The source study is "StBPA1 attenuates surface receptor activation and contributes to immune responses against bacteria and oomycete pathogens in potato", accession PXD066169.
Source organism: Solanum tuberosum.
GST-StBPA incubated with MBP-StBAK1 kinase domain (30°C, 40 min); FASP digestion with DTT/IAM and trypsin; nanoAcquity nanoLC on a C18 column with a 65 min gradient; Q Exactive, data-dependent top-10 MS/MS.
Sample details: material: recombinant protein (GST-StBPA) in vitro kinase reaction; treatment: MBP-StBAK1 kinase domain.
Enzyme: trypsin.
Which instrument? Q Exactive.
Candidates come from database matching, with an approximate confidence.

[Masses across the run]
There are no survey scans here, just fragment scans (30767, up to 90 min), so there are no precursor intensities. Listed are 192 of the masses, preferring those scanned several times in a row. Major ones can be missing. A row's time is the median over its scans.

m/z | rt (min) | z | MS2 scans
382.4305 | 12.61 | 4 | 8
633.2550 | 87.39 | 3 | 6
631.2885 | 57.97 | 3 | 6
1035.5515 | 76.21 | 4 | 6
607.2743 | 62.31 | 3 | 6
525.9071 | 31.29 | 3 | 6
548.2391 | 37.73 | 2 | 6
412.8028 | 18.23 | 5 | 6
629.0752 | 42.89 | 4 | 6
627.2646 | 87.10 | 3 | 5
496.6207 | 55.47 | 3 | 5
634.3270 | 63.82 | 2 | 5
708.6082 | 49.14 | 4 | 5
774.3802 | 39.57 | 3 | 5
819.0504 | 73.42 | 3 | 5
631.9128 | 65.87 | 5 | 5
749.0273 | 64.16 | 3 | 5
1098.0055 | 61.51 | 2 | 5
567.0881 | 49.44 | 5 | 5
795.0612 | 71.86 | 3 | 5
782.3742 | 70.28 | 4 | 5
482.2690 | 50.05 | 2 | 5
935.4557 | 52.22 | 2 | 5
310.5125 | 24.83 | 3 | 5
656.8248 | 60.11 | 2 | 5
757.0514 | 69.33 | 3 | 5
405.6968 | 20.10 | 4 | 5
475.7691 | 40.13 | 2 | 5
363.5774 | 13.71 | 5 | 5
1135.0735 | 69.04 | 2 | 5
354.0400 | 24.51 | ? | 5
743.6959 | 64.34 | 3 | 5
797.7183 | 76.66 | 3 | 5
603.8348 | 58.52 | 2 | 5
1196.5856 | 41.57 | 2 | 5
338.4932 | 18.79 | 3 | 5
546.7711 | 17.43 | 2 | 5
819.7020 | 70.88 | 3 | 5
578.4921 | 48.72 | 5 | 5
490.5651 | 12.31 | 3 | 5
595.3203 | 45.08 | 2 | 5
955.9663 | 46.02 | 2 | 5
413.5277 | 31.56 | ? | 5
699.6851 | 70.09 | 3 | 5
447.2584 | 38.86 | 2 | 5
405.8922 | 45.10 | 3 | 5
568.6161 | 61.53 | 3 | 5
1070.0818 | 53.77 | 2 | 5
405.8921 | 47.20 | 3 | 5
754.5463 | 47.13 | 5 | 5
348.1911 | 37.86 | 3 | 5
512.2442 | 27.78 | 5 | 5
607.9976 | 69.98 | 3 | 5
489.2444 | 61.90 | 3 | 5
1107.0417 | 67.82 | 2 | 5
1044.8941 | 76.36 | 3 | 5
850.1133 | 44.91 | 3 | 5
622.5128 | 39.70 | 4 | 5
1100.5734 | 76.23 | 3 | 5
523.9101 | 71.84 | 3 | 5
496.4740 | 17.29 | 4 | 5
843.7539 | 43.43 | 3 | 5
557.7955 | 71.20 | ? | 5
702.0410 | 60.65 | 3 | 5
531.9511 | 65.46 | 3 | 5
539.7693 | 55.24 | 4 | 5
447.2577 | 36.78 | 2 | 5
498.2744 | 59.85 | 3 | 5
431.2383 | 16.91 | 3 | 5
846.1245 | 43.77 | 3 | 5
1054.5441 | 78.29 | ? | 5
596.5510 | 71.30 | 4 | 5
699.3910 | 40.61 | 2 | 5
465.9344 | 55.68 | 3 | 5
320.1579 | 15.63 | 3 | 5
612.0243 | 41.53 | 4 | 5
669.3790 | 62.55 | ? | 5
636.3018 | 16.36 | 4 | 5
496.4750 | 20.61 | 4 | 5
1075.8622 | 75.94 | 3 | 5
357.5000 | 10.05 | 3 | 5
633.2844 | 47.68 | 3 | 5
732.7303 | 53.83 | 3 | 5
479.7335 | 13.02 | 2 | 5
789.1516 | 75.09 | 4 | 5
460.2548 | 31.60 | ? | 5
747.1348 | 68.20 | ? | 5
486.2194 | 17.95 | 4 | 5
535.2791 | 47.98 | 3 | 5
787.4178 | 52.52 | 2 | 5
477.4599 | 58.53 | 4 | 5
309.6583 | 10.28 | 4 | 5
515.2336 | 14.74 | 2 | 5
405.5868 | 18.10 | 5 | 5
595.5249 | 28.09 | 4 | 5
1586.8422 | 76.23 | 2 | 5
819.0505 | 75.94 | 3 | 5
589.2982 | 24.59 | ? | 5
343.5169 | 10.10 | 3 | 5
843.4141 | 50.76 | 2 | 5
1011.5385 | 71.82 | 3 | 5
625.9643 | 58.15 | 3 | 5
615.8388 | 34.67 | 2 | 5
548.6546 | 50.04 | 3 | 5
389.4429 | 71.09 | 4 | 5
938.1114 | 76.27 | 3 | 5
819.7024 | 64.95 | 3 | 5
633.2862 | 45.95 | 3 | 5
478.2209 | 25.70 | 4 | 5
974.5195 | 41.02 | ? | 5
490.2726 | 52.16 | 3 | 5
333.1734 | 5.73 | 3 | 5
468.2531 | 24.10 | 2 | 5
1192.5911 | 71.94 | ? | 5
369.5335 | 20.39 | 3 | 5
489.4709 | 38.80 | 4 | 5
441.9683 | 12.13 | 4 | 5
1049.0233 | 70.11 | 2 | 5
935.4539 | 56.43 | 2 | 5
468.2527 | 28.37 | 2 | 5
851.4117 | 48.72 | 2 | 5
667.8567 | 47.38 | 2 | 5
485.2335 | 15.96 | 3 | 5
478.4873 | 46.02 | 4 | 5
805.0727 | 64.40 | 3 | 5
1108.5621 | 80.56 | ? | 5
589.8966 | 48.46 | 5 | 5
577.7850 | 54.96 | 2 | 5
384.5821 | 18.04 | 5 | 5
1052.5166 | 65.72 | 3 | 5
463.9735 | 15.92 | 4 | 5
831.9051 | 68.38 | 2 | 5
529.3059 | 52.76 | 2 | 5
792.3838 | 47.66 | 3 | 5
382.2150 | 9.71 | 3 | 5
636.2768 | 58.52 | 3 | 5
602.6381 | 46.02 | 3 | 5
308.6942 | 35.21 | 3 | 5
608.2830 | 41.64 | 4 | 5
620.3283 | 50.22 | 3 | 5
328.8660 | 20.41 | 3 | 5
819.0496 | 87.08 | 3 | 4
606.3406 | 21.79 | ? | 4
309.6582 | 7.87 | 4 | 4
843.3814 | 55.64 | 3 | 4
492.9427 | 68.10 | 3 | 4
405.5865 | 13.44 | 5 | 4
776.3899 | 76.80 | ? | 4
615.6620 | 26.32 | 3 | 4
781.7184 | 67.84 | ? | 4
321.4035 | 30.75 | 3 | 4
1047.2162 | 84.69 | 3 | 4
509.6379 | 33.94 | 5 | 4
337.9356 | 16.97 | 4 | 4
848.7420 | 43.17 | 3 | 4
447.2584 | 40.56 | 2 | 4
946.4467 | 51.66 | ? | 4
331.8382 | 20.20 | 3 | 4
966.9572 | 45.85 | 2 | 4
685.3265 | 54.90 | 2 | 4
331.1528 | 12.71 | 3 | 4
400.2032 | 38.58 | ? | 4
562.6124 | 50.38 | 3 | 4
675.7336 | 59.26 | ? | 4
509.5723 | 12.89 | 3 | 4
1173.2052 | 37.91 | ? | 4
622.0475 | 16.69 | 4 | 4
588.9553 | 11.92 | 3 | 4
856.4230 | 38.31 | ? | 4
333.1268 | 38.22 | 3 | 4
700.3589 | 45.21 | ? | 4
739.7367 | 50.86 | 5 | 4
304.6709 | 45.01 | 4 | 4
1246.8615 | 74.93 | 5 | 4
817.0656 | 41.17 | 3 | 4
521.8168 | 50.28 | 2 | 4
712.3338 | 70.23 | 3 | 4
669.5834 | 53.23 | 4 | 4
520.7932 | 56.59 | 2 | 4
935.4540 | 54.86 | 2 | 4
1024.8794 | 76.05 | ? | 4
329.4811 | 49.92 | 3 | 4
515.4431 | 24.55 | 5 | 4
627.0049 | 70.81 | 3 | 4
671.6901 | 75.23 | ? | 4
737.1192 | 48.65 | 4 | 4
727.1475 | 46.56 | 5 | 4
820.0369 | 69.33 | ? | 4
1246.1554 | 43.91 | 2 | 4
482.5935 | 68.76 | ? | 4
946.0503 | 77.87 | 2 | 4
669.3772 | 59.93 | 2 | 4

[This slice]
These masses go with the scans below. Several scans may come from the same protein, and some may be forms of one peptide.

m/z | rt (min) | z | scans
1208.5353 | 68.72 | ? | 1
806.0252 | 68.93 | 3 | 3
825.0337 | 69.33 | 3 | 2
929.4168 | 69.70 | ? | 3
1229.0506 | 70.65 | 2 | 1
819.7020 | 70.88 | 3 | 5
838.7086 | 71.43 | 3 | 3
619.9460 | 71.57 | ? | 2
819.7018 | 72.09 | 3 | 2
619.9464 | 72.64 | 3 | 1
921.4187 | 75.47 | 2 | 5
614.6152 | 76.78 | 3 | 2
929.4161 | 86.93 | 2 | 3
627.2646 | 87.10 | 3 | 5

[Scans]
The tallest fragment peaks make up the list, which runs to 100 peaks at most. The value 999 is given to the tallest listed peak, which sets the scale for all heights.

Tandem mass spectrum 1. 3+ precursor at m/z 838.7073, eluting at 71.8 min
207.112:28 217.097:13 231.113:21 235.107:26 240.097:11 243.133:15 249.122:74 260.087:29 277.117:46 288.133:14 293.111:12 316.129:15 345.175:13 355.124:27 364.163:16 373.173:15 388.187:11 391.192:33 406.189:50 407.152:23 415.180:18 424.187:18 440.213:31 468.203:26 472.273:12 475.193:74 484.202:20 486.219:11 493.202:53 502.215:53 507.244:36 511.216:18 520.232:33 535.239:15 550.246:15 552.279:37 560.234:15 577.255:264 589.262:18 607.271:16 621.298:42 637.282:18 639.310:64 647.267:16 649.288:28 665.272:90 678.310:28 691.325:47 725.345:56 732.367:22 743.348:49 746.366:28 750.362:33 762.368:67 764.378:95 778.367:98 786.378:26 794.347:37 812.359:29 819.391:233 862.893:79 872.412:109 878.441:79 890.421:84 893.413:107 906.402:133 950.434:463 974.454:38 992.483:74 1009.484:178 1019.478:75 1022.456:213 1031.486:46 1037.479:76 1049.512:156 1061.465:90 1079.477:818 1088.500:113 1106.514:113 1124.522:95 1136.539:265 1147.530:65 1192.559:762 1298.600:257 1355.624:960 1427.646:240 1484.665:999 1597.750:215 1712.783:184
Rank 1: EFFSFSGDIEYLEMK[+114.0317]GESER, probability 90%
Source protein: Nucleic acid binding protein (LOC102601596, M1CKN2)
Fragment ions: y3 +SER = 391.192; y4 +E = 520.232; y5 +G = 577.255; y6 +K[+114.0317] = 819.391; y7 +M = 950.434; y8 +E = 1079.477; y9 +L = 1192.559; y10 +Y = 1355.624; y10(2+) = 678.310; y11 +E = 1484.665; y12 +I = 1597.750; y13 +D = 1712.783; b2 +EF = 277.117; b3 +F = 424.187; b4 +S = 511.216; y5-17 = 560.234; y8-18 = 1061.465; b4-18 = 493.202; a2 = 249.122; internal FS-28 = 207.112; internal FS-18 = 217.097; internal FS = 235.107; internal IE = 243.133; internal SGD = 260.087; internal SGDI = 373.173; internal EYLE = 535.239

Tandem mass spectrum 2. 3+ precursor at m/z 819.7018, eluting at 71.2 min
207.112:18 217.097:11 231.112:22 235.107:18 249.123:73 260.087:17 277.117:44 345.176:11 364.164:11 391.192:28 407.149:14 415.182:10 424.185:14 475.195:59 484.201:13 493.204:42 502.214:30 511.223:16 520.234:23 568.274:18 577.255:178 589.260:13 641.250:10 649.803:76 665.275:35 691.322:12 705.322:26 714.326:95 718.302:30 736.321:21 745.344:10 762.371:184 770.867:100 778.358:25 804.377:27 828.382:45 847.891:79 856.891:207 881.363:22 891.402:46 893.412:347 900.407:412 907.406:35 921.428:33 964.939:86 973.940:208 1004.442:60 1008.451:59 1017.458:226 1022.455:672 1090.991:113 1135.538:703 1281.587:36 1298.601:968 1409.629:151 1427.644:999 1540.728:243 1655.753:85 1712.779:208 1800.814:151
Compared with scan 1, the neutral mass is about 57.02 Da lighter. Shared peaks include scan 1's b2, b3, b4, y3, y4 and y5. Shifted by that mass: that scan's y6 to 762.371, y7 to 893.412, y8 to 1022.455, y9 to 1135.538, y10 to 1298.601.
Rank 1: EFFSFSGDIEYLEMK[+57.0215]GESER, probability 90%
Source protein: Nucleic acid binding protein (LOC102601596, M1CKN2)
Fragment ions: y3 +SER = 391.192; y4 +E = 520.234; y5 +G = 577.255; y6 +K[+57.0215] = 762.371; y7 +M = 893.412; y8 +E = 1022.455; y9 +L = 1135.538; y9(2+) = 568.274; y10 +Y = 1298.601; y10(2+) = 649.803; y11 +E = 1427.644; y11(2+) = 714.326; y12 +I = 1540.728; y12(2+) = 770.867; y13 +D = 1655.753; y13(2+) = 828.382; y14 +G = 1712.779; y14(2+) = 856.891; y15(2+) +S = 900.407; y16(2+) +F = 973.940; y17(2+) +S = 1017.458; y18(2+) +F = 1090.991; b2 +EF = 277.117; b3 +F = 424.185; b4 +S = 511.223; y6-17 = 745.344; y8-18 = 1004.442; y11-18 = 1409.629; y11-18(2+) = 705.322; y14-18(2+) = 847.891; y15-18(2+) = 891.402; y16-18(2+) = 964.939; y17-18(2+) = 1008.451; b4-18 = 493.204; a2 = 249.123; internal FS-28 = 207.112; internal FS-18 = 217.097; internal FS = 235.107; internal SGD = 260.087; internal GDIE = 415.182

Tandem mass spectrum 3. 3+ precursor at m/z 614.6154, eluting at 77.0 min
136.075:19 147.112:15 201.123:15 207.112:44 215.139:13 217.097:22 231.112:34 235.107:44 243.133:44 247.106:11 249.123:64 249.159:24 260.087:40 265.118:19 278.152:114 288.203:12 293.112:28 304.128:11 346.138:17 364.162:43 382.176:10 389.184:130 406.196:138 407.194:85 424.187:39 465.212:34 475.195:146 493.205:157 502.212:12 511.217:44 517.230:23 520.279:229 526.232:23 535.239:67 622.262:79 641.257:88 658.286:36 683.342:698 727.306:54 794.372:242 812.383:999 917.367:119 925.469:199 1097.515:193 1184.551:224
Compared with scan 2, this peptide measures about 615.26 Da lighter. Recurring here: that scan's b3 and b4. Moved by the same mass: scan 2's y6 to 147.112 (y1 here), y7 to 278.152 (y2 here), y8 to 407.194 (y3 here), y9 to 520.279 (y4 here), y10 to 683.342 (y5 here).
Rank 1: EFFSFSGDIEYLEMK, probability 99%
Source protein: Nucleic acid binding protein (LOC102601596, M1CKN2)
Fragment ions: y1 +K = 147.112; y2 +M = 278.152; y3 +E = 407.194; y4 +L = 520.279; y5 +Y = 683.342; y6 +E = 812.383; y7 +I = 925.469; y9 +GD = 1097.515; y10 +S = 1184.551; b3 +EFF = 424.187; b4 +S = 511.217; b5 +F = 658.286; b8 +SGD = 917.367; y3-18 = 389.184; y6-18 = 794.372; b4-18 = 493.205; b6-18 = 727.306; a2 = 249.123; internal FS-28 = 207.112; internal IE-28 = 215.139; internal FS-18 = 217.097; internal FS = 235.107; internal IE = 243.133; internal SGD = 260.087; internal EY-28 = 265.118; internal EY = 293.112; internal FFS-18 = 364.162; internal FFS = 382.176; internal IEY = 406.196; internal EYLE = 535.239; imm. Y = 136.075

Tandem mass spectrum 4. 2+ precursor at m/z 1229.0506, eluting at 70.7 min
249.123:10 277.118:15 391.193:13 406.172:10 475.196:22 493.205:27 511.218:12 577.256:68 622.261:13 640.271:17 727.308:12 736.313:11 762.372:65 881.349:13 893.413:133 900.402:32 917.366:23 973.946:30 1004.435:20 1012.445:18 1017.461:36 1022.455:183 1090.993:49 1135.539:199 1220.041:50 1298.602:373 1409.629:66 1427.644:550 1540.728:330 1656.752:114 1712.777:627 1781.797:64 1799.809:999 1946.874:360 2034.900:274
The same neutral mass as scan 2, at another charge. Shared peaks include that scan's y10, y11, y12, y14, y15(2+), y16(2+), y17(2+) and y18(2+).
Rank 1: EFFSFSGDIEYLEMK[+57.0215]GESER, probability 70%
Source protein: Nucleic acid binding protein (LOC102601596, M1CKN2), if the peptide is right
Fragment ions: y3 +SER = 391.193; y5 +GE = 577.256; y6 +K[+57.0215] = 762.372; y7 +M = 893.413; y8 +E = 1022.455; y9 +L = 1135.539; y10 +Y = 1298.602; y11 +E = 1427.644; y12 +I = 1540.728; y14 +GD = 1712.777; y15 +S = 1799.809; y15(2+) = 900.402; y16 +F = 1946.874; y16(2+) = 973.946; y17(2+) +S = 1017.461; y18(2+) +F = 1090.993; b2 +EF = 277.118; b4 +FS = 511.218; b8 = 917.366; y11-18 = 1409.629; y15-18 = 1781.797; b3-18 = 406.172; b4-18 = 493.205; b5-18 = 640.271; b6-18 = 727.308; b9-18 = 1012.445; a2 = 249.123; prec-18(2+) = 1220.041

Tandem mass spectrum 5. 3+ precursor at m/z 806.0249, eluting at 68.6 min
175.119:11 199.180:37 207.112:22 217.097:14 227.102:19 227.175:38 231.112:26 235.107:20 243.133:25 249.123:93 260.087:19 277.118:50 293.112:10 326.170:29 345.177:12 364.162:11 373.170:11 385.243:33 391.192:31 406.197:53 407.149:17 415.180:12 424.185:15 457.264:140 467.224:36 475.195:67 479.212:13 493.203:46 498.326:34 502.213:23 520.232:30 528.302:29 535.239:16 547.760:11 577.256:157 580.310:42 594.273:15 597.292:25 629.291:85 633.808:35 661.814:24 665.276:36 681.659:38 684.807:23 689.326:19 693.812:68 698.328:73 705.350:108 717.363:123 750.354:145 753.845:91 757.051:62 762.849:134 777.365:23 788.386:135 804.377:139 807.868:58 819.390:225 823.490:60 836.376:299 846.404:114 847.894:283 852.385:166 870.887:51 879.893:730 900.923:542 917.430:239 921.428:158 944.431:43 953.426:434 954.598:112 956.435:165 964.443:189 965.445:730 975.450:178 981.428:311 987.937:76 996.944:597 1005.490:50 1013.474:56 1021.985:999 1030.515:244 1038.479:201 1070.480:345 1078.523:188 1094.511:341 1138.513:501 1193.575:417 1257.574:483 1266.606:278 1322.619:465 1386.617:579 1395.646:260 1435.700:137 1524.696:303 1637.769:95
Against scan 2, the neutral mass is about 41.03 Da lighter. The peaks in common include scan 2's b2, b3, y3, y4 and y5. Moved by the same mass, divided by the ion's charge: scan 2's y7 to 852.385, y8 to 981.428, y9 to 1094.511, y9(2+) to 547.760, y10 to 1257.574.
Rank 1: EFFSFSGDIEYLEM[+15.9949]KGESER, probability 99%
Source protein: Nucleic acid binding protein (LOC102601596, M1CKN2)
Fragment ions: y1 +R = 175.119; y3 +SE = 391.192; y4 +E = 520.232; y5 +G = 577.256; y6 +K = 705.350; y7 +M[+15.9949] = 852.385; y8 +E = 981.428; y9 +L = 1094.511; y9(2+) = 547.760; y10 +Y = 1257.574; y10(2+) = 629.291; y11 +E = 1386.617; y11(2+) = 693.812; y12(2+) +I = 750.354; y13(2+) +D = 807.868; y14(2+) +G = 836.376; y15(2+) +S = 879.893; y16(2+) +F = 953.426; y17(2+) +S = 996.944; y18(2+) +F = 1070.480; b2 +EF = 277.118; b3 +F = 424.185; y7-64 = 788.386; y8-64 = 917.430; y9-64 = 1030.515; y10-64 = 1193.575; y10-64(2+) = 597.292; y11-64 = 1322.619; y11-64(2+) = 661.814; y11-18(2+) = 684.807; y12-64 = 1435.700; y14-64(2+) = 804.377; y15-64(2+) = 847.894; y15-18(2+) = 870.887; y16-64(2+) = 921.428; y17-18(2+) = 987.937; y18-64(2+) = 1038.479; b4-18 = 493.203; a2 = 249.123; internal SGD = 260.087; internal SGDI = 373.170; internal IEY = 406.197; internal GDIE = 415.180; internal EYLE = 535.239

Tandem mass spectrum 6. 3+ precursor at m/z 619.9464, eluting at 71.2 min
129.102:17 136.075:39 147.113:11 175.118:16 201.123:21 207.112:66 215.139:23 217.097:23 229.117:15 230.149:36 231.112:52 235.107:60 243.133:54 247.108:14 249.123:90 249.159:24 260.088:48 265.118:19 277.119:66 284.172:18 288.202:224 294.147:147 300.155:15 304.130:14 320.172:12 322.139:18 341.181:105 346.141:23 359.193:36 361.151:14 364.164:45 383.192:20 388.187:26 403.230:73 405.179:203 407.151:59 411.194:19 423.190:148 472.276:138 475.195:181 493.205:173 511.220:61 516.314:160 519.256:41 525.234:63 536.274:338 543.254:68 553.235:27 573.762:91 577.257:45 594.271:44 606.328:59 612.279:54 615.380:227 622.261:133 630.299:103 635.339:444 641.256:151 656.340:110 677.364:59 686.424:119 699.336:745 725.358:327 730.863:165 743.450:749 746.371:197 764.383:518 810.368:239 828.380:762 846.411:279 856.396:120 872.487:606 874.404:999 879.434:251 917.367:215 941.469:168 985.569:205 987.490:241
Compared with scan 3, the neutral mass is about 15.99 Da heavier. The peaks in common include that scan's b4, b8 and y1. Moved by the same mass: scan 3's y2 to 294.147, y3 to 423.190, y4 to 536.274, y5 to 699.336, y6 to 828.380.
Rank 1: EFFSFSGDIEYLEM[+15.9949]K, probability 99%
Source protein: Nucleic acid binding protein (LOC102601596, M1CKN2)
Fragment ions: y1 +K = 147.113; y2 +M[+15.9949] = 294.147; y3 +E = 423.190; y4 +L = 536.274; y5 +Y = 699.336; y6 +E = 828.380; y7 +I = 941.469; b2 +EF = 277.119; b4 +FS = 511.220; b8 = 917.367; y1-18 = 129.102; y2-64 = 230.149; y3-64 = 359.193; y3-18 = 405.179; y4-64 = 472.276; y5-64 = 635.339; y6-64 = 764.383; y6-18 = 810.368; b4-18 = 493.205; a2 = 249.123; internal SGD = 260.088; internal SFS-18 = 304.130; internal SFS = 322.139; internal YLEM[+15.9949] = 553.235; imm. Y = 136.075

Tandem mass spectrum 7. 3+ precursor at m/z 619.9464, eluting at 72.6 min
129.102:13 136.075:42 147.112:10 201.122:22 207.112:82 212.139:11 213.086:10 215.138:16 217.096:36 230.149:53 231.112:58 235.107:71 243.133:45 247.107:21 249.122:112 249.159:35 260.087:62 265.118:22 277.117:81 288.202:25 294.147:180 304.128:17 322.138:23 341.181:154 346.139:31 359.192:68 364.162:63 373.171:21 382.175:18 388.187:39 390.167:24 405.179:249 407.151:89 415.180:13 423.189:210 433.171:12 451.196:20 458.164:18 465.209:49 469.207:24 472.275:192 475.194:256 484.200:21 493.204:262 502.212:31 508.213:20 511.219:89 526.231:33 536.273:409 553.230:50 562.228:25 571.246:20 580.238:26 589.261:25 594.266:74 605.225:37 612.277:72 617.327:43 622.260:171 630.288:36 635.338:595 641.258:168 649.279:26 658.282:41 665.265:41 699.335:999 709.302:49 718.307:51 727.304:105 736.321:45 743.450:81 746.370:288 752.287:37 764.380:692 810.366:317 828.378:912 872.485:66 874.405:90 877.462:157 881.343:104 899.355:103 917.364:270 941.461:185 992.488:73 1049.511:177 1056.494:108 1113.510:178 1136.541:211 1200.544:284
Same precursor as scan 6. Shared peaks include that scan's b8, y1, y2, y3, y4, y5, y6 and y7.
Rank 1: EFFSFSGDIEYLEM[+15.9949]K, probability 99%
Source protein: Nucleic acid binding protein (LOC102601596, M1CKN2)
Fragment ions: y1 +K = 147.112; y2 +M[+15.9949] = 294.147; y3 +E = 423.189; y4 +L = 536.273; y5 +Y = 699.335; y6 +E = 828.378; y7 +I = 941.461; y8 +D = 1056.494; y9 +G = 1113.510; y10 +S = 1200.544; b2 +EF = 277.117; b4 +FS = 511.219; b5 +F = 658.282; b8 +SGD = 917.364; y1-18 = 129.102; y2-64 = 230.149; y3-64 = 359.192; y3-18 = 405.179; y4-64 = 472.275; y5-64 = 635.338; y6-64 = 764.380; y6-18 = 810.366; y7-64 = 877.462; y8-64 = 992.488; y9-64 = 1049.511; y10-64 = 1136.541; b4-18 = 493.204; b6-18 = 727.304; b8-18 = 899.355; a2 = 249.122; a5 = 630.288; internal FS-28 = 207.112; internal IE-28 = 215.138; internal FS-18 = 217.096; internal FS = 235.107; internal IE = 243.133; internal SGD = 260.087; internal SFS-18 = 304.128; internal SFS = 322.138; internal FFS-18 = 364.162; internal SGDI = 373.171; internal FFS = 382.175; internal LEM[+15.9949] = 390.167; internal GDIE = 415.180; internal FSFS = 469.207; internal YLEM[+15.9949] = 553.230; imm. Y = 136.075

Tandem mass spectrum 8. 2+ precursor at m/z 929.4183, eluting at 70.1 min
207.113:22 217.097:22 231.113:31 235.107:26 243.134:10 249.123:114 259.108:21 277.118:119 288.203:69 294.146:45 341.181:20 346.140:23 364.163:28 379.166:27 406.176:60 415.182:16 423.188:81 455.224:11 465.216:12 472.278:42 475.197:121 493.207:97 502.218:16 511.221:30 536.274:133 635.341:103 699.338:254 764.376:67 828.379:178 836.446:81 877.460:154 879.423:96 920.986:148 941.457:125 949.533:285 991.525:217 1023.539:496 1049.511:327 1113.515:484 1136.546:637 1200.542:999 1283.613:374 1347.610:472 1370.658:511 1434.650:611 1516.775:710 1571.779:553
Same neutral mass as scan 6, in a different charge state. The peaks in common include that scan's b2, b4, y2, y3, y4, y5, y6 and y7.
Rank 1: EFFSFSGDIEYLEM[+15.9949]K, probability 99%
Source protein: Nucleic acid binding protein (LOC102601596, M1CKN2)
Fragment ions: y2 +M[+15.9949]K = 294.146; y3 +E = 423.188; y4 +L = 536.274; y5 +Y = 699.338; y6 +E = 828.379; y7 +I = 941.457; y9 +GD = 1113.515; y10 +S = 1200.542; y11 +F = 1347.610; y12 +S = 1434.650; b2 +EF = 277.118; b4 +FS = 511.221; y4-64 = 472.278; y5-64 = 635.341; y6-64 = 764.376; y7-64 = 877.460; y9-64 = 1049.511; y10-64 = 1136.546; y11-64 = 1283.613; b2-18 = 259.108; b3-18 = 406.176; b4-18 = 493.207; a2 = 249.123; internal FS-28 = 207.113; internal FS-18 = 217.097; internal FS = 235.107; internal IE = 243.134; internal GDIE = 415.182

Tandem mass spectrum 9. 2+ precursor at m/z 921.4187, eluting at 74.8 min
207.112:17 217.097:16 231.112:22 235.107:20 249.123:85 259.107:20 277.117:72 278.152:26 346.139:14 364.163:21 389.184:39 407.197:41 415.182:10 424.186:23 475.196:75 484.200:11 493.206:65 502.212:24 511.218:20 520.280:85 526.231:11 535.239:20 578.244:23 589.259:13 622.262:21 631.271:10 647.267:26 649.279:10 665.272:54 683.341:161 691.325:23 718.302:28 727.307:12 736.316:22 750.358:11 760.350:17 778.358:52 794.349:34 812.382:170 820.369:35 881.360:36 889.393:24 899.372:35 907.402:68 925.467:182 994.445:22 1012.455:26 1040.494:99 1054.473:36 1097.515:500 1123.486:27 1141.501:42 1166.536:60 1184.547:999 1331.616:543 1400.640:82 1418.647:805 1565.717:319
Same neutral mass as scan 3, at another charge, but 2 min earlier. Shared peaks include scan 3's y2, y3, y4, y5, y6, y7, y9 and y10.
Rank 1: EFFSFSGDIEYLEMK, probability 99%
Source protein: Nucleic acid binding protein (LOC102601596, M1CKN2)
Fragment ions: y2 +MK = 278.152; y3 +E = 407.197; y4 +L = 520.280; y5 +Y = 683.341; y6 +E = 812.382; y7 +I = 925.467; y8 +D = 1040.494; y9 +G = 1097.515; y10 +S = 1184.547; y11 +F = 1331.616; y12 +S = 1418.647; y13 +F = 1565.717; b2 +EF = 277.117; b3 +F = 424.186; b4 +S = 511.218; y3-18 = 389.184; y10-18 = 1166.536; y12-18 = 1400.640; b2-18 = 259.107; b4-18 = 493.206; b6-18 = 727.307; a2 = 249.123; internal FS-28 = 207.112; internal FS-18 = 217.097; internal FS = 235.107; internal GDIE = 415.182; internal EYLE = 535.239

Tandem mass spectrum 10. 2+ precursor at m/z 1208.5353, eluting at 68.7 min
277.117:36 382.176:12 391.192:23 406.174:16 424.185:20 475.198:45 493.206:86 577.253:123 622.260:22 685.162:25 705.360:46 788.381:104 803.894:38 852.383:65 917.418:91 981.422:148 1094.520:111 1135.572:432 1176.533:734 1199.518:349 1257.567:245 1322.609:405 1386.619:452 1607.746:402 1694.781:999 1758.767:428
The same neutral mass as scan 5, in a different charge state and at about the same time. Shared peaks include that scan's y3, y5, y6, y7, y8, y9, y10 and y11.
Rank 1: EFFSFSGDIEYLEM[+15.9949]KGESER, probability 99%
Source protein: Nucleic acid binding protein (LOC102601596, M1CKN2)
Fragment ions: y3 +SER = 391.192; y5 +GE = 577.253; y6 +K = 705.360; y7 +M[+15.9949] = 852.383; y8 +E = 981.422; y9 +L = 1094.520; y10 +Y = 1257.567; y11 +E = 1386.619; y15 = 1758.767; b2 +EF = 277.117; b3 +F = 424.185; y7-64 = 788.381; y11-64 = 1322.609; y14-64 = 1607.746; y15-64 = 1694.781; b3-18 = 406.174; b4-18 = 493.206; prec-64(2+) = 1176.533; prec-18(2+) = 1199.518; internal FFS = 382.176

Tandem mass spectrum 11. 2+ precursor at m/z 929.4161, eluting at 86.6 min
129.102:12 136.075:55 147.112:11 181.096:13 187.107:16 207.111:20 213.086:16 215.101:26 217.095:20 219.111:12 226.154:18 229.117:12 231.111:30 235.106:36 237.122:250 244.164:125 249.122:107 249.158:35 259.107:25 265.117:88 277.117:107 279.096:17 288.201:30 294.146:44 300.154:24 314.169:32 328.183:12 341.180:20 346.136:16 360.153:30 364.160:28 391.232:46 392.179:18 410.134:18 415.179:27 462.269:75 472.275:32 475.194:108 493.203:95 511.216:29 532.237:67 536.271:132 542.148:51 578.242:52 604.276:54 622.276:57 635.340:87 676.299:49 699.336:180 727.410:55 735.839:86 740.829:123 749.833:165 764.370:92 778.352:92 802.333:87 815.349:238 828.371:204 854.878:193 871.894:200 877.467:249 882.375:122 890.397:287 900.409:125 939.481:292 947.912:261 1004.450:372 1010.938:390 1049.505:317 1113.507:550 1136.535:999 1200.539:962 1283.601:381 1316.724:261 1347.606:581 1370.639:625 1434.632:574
The same neutral mass as scan 6, at another charge, but 15 min later. Shared peaks include that scan's b2, b4, y1, y2, y4, y5 and y6.
Rank 1: EFFSFSGDIEYLEM[+15.9949]K, probability 99%
Source protein: Nucleic acid binding protein (LOC102601596, M1CKN2)
Fragment ions: y1 +K = 147.112; y2 +M[+15.9949] = 294.146; y4 +LE = 536.271; y5 +Y = 699.336; y6 +E = 828.371; y9 +GDI = 1113.507; y10 +S = 1200.539; y11 +F = 1347.606; y12 +S = 1434.632; b2 +EF = 277.117; b4 +FS = 511.216; b7 +FSG = 802.333; y1-18 = 129.102; y4-64 = 472.275; y5-64 = 635.340; y7-64 = 877.467; y9-64 = 1049.505; y10-64 = 1136.535; y11-64 = 1283.601; y12-64 = 1370.639; b2-18 = 259.107; b4-18 = 493.203; a2 = 249.122; internal GDIE = 415.179; imm. Y = 136.075

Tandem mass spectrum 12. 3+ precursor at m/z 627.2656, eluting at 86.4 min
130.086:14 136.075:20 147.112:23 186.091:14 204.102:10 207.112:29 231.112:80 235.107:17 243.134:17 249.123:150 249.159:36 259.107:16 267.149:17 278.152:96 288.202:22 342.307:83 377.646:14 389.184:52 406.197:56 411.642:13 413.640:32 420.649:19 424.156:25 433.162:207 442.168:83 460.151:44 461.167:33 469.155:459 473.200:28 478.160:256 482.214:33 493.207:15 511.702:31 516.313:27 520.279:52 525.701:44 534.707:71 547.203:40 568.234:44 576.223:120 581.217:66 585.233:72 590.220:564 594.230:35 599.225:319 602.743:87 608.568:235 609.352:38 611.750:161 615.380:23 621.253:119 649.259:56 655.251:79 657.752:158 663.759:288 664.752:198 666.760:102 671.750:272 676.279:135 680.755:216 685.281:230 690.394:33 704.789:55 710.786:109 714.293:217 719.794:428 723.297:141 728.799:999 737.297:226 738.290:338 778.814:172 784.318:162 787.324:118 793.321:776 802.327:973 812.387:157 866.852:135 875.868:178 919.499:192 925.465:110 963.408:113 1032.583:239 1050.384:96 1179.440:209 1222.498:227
Against scan 3, the neutral mass is about 37.95 Da heavier. The peaks in common include that scan's y1, y2, y4, y6 and y7. Shifted by that mass: that scan's y10 to 1222.498.
Rank 1: EFFSFSGDIEYLEMK and a calcium ion in place of two protons (+37.947 Da), position not fixed by the fragments, probability 90%
Source protein: Nucleic acid binding protein (LOC102601596, M1CKN2)
Fragment ions: y1 +K = 147.112; y2 +M = 278.152; y3(2+) +E = 204.102; y4 +L = 520.279; y6 +EY = 812.387; y7 +I = 925.465; y9(2+) +GD[+37.9469] = 568.234; y10 +S = 1222.498; y10(2+) = 611.750; y11(2+) +F = 685.281; y12(2+) +S = 728.799; y14(2+) +FF = 875.868; y1-17 = 130.086; y3-18 = 389.184; y10-18(2+) = 602.743; y11-18(2+) = 676.279; y12-18(2+) = 719.794; y13-18(2+) = 793.321; y14-18(2+) = 866.852; b2-18 = 259.107; b4-18 = 493.207; b7-18 = 784.318; b9-18 = 1050.384; b10-18 = 1179.440; a2 = 249.123; prec-18(3+) = 621.253; internal FS-28 = 207.112; internal FS = 235.107; internal IE = 243.134; internal IEY = 406.197; imm. Y = 136.075

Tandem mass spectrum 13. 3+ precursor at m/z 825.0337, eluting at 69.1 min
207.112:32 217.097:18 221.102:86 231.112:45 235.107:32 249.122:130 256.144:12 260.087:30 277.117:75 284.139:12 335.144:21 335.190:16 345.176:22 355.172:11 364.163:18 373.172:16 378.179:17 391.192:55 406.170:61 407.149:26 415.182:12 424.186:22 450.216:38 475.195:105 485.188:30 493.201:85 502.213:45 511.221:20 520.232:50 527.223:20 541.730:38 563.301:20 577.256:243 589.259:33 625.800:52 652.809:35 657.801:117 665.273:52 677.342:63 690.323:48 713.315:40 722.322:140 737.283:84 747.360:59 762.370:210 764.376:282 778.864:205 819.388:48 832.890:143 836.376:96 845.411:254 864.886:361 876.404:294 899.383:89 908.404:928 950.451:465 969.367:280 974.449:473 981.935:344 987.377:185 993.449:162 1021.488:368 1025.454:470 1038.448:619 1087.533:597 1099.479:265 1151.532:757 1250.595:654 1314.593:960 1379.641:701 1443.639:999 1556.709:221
Against scan 10, the neutral mass is about 57.02 Da heavier. Recurring here: scan 10's b2, b3, y3 and y5. Shifted by that mass: that scan's y6 to 762.370, y8 to 1038.448, y9 to 1151.532, y10 to 1314.593, y11 to 1443.639.
Rank 1: EFFSFSGDIEYLEM[+15.9949]K[+57.0215]GESER, probability 90%
Source protein: Nucleic acid binding protein (LOC102601596, M1CKN2)
Fragment ions: y3 +SER = 391.192; y4 +E = 520.232; y5 +G = 577.256; y6 +K[+57.0215] = 762.370; y8 +EM[+15.9949] = 1038.448; y9 +L = 1151.532; y10 +Y = 1314.593; y10(2+) = 657.801; y11 +E = 1443.639; y11(2+) = 722.322; y12 +I = 1556.709; y12(2+) = 778.864; y13(2+) +D = 836.376; y14(2+) +G = 864.886; y15(2+) +S = 908.404; y16(2+) +F = 981.935; y17(2+) +S = 1025.454; b2 +EF = 277.117; b3 +F = 424.186; b4 +S = 511.221; y6-17(2+) = 373.172; y7-64 = 845.411; y8-64 = 974.449; y9-64 = 1087.533; y10-64 = 1250.595; y10-64(2+) = 625.800; y11-64 = 1379.641; y11-64(2+) = 690.323; y11-18(2+) = 713.315; y14-64(2+) = 832.890; y15-64(2+) = 876.404; y17-64(2+) = 993.449; b3-18 = 406.170; a2 = 249.122; internal FS-28 = 207.112; internal FS-18 = 217.097; internal FS = 235.107; internal SGD = 260.087; internal GDIE = 415.182

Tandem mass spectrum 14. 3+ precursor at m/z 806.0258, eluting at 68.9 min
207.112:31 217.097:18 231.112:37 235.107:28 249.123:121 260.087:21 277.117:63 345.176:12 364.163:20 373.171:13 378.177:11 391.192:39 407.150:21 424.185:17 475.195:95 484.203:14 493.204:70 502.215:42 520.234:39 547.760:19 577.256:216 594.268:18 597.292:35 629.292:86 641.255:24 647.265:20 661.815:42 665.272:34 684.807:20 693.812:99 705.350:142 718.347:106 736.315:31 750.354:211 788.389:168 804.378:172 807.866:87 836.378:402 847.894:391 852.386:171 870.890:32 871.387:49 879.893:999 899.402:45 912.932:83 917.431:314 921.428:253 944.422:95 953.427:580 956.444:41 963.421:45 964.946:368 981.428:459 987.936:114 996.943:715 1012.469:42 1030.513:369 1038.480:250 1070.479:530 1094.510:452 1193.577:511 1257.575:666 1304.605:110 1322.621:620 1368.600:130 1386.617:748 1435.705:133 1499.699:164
Same neutral mass as scan 10, in a different charge state and at about the same time. Recurring here: that scan's y3, y5, y6, y7, y8, y9, y10 and y11.
Rank 1: EFFSFSGDIEYLEM[+15.9949]KGESER, probability 99%
Source protein: Nucleic acid binding protein (LOC102601596, M1CKN2)
Fragment ions: y3 +SER = 391.192; y4 +E = 520.234; y5 +G = 577.256; y6 +K = 705.350; y7 +M[+15.9949] = 852.386; y8 +E = 981.428; y9 +L = 1094.510; y9(2+) = 547.760; y10 +Y = 1257.575; y10(2+) = 629.292; y11 +E = 1386.617; y11(2+) = 693.812; y12 +I = 1499.699; y12(2+) = 750.354; y13(2+) +D = 807.866; y14(2+) +G = 836.378; y15(2+) +S = 879.893; y16(2+) +F = 953.427; y17(2+) +S = 996.943; y18(2+) +F = 1070.479; b2 +EF = 277.117; b3 +F = 424.185; y7-64 = 788.389; y8-64 = 917.431; y8-18 = 963.421; y9-64 = 1030.513; y10-64 = 1193.577; y10-64(2+) = 597.292; y11-64 = 1322.621; y11-18 = 1368.600; y11-64(2+) = 661.815; y11-18(2+) = 684.807; y12-64 = 1435.705; y14-64(2+) = 804.378; y15-64(2+) = 847.894; y15-18(2+) = 870.890; y15-17(2+) = 871.387; y16-64(2+) = 921.428; y16-18(2+) = 944.422; y17-64(2+) = 964.946; y17-18(2+) = 987.936; y18-64(2+) = 1038.480; b4-18 = 493.204; a2 = 249.123; internal FS-28 = 207.112; internal FS-18 = 217.097; internal FS = 235.107; internal SGD = 260.087; internal SGDI = 373.171

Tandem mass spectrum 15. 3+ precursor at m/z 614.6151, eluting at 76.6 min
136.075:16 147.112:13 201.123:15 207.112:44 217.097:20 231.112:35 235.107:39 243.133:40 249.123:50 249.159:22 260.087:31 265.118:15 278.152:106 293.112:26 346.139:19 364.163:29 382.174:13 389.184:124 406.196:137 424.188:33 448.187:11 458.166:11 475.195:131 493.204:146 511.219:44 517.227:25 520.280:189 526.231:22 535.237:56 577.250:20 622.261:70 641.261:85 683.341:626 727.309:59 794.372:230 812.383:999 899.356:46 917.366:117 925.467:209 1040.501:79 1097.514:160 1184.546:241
The same neutral mass as scan 9, at another charge, but 2 min later. Shared peaks include that scan's y2, y4, y5, y6, y7, y8, y9 and y10.
Rank 1: EFFSFSGDIEYLEMK, probability 99%
Source protein: Nucleic acid binding protein (LOC102601596, M1CKN2)
Fragment ions: y1 +K = 147.112; y2 +M = 278.152; y4 +LE = 520.280; y5 +Y = 683.341; y6 +E = 812.383; y7 +I = 925.467; y8 +D = 1040.501; y9 +G = 1097.514; y10 +S = 1184.546; b3 +EFF = 424.188; b4 +S = 511.219; b8 = 917.366; y3-18 = 389.184; y6-18 = 794.372; b4-18 = 493.204; b6-18 = 727.309; b8-18 = 899.356; a2 = 249.123; internal FS-28 = 207.112; internal FS-18 = 217.097; internal FS = 235.107; internal IE = 243.133; internal SGD = 260.087; internal EY-28 = 265.118; internal EY = 293.112; internal FFS-18 = 364.163; internal FFS = 382.174; internal IEY = 406.196; internal EYLE = 535.237; imm. Y = 136.075

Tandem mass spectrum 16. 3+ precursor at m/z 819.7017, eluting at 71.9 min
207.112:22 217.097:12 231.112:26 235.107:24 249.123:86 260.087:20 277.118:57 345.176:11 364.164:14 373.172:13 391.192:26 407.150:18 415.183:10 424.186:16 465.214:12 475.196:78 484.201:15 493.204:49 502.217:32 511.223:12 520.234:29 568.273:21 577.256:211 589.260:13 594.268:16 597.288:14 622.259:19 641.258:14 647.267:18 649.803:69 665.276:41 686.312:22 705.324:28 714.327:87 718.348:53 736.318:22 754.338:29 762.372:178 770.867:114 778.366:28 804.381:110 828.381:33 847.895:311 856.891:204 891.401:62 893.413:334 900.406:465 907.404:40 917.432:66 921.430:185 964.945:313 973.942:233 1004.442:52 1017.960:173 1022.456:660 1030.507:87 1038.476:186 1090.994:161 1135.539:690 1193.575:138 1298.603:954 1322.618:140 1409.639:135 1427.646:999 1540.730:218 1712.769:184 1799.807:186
The same precursor as scan 2. The peaks in common include that scan's y12, y12(2+), y13(2+), y14, y14(2+), y15(2+), y16(2+) and y18(2+).
Rank 1: EFFSFSGDIEYLEMK[+57.0215]GESER, probability 90%
Source protein: Nucleic acid binding protein (LOC102601596, M1CKN2)
Fragment ions: y3 +SER = 391.192; y4 +E = 520.234; y5 +G = 577.256; y6 +K[+57.0215] = 762.372; y7 +M = 893.413; y8 +E = 1022.456; y9 +L = 1135.539; y9(2+) = 568.273; y10 +Y = 1298.603; y10(2+) = 649.803; y11 +E = 1427.646; y11(2+) = 714.327; y12 +I = 1540.730; y12(2+) = 770.867; y13(2+) +D = 828.381; y14 +G = 1712.769; y14(2+) = 856.891; y15 +S = 1799.807; y15(2+) = 900.406; y16(2+) +F = 973.942; y18(2+) +FS = 1090.994; b2 +EF = 277.118; b3 +F = 424.186; b4 +S = 511.223; y8-18 = 1004.442; y11-18 = 1409.639; y11-18(2+) = 705.324; y15-18(2+) = 891.401; y16-18(2+) = 964.945; b4-18 = 493.204; a2 = 249.123; internal FS-28 = 207.112; internal FS-18 = 217.097; internal FS = 235.107; internal SGD = 260.087; internal SGDI = 373.172; internal GDIE = 415.183

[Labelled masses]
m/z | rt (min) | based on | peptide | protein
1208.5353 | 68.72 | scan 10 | EFFSFSGDIEYLEM[+15.9949]KGESER | Nucleic acid binding protein (M1CKN2)
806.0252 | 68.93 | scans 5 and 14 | EFFSFSGDIEYLEM[+15.9949]KGESER | Nucleic acid binding protein (M1CKN2)
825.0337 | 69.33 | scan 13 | EFFSFSGDIEYLEM[+15.9949]K[+57.0215]GESER | Nucleic acid binding protein (M1CKN2)
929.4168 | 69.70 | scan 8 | EFFSFSGDIEYLEM[+15.9949]K | Nucleic acid binding protein (M1CKN2)
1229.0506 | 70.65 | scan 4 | EFFSFSGDIEYLEMK[+57.0215]GESER (uncertain) | Nucleic acid binding protein (M1CKN2), if the peptide is right
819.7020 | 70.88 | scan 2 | EFFSFSGDIEYLEMK[+57.0215]GESER | Nucleic acid binding protein (M1CKN2)
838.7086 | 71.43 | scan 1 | EFFSFSGDIEYLEMK[+114.0317]GESER | Nucleic acid binding protein (M1CKN2)
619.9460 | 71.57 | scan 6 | EFFSFSGDIEYLEM[+15.9949]K | Nucleic acid binding protein (M1CKN2)
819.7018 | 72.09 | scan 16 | EFFSFSGDIEYLEMK[+57.0215]GESER | Nucleic acid binding protein (M1CKN2)
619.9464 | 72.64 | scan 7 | EFFSFSGDIEYLEM[+15.9949]K | Nucleic acid binding protein (M1CKN2)
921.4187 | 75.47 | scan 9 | EFFSFSGDIEYLEMK | Nucleic acid binding protein (M1CKN2)
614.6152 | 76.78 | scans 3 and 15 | EFFSFSGDIEYLEMK | Nucleic acid binding protein (M1CKN2)
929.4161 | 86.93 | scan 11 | EFFSFSGDIEYLEM[+15.9949]K | Nucleic acid binding protein (M1CKN2)
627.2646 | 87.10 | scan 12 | EFFSFSGDIEYLEMK with a calcium ion in place of two protons (+37.947 Da); the site is not settled | Nucleic acid binding protein (M1CKN2)

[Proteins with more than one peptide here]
- Scans 1, 2, 3, 5, 6, 7, 8, 9, 10, 11, 12, 13, 14, 15 and 16: 2 peptides of Nucleic acid binding protein (LOC102601596, M1CKN2). These scans cover residues 22-41 of its 340 residues. Scan 4 may belong here too.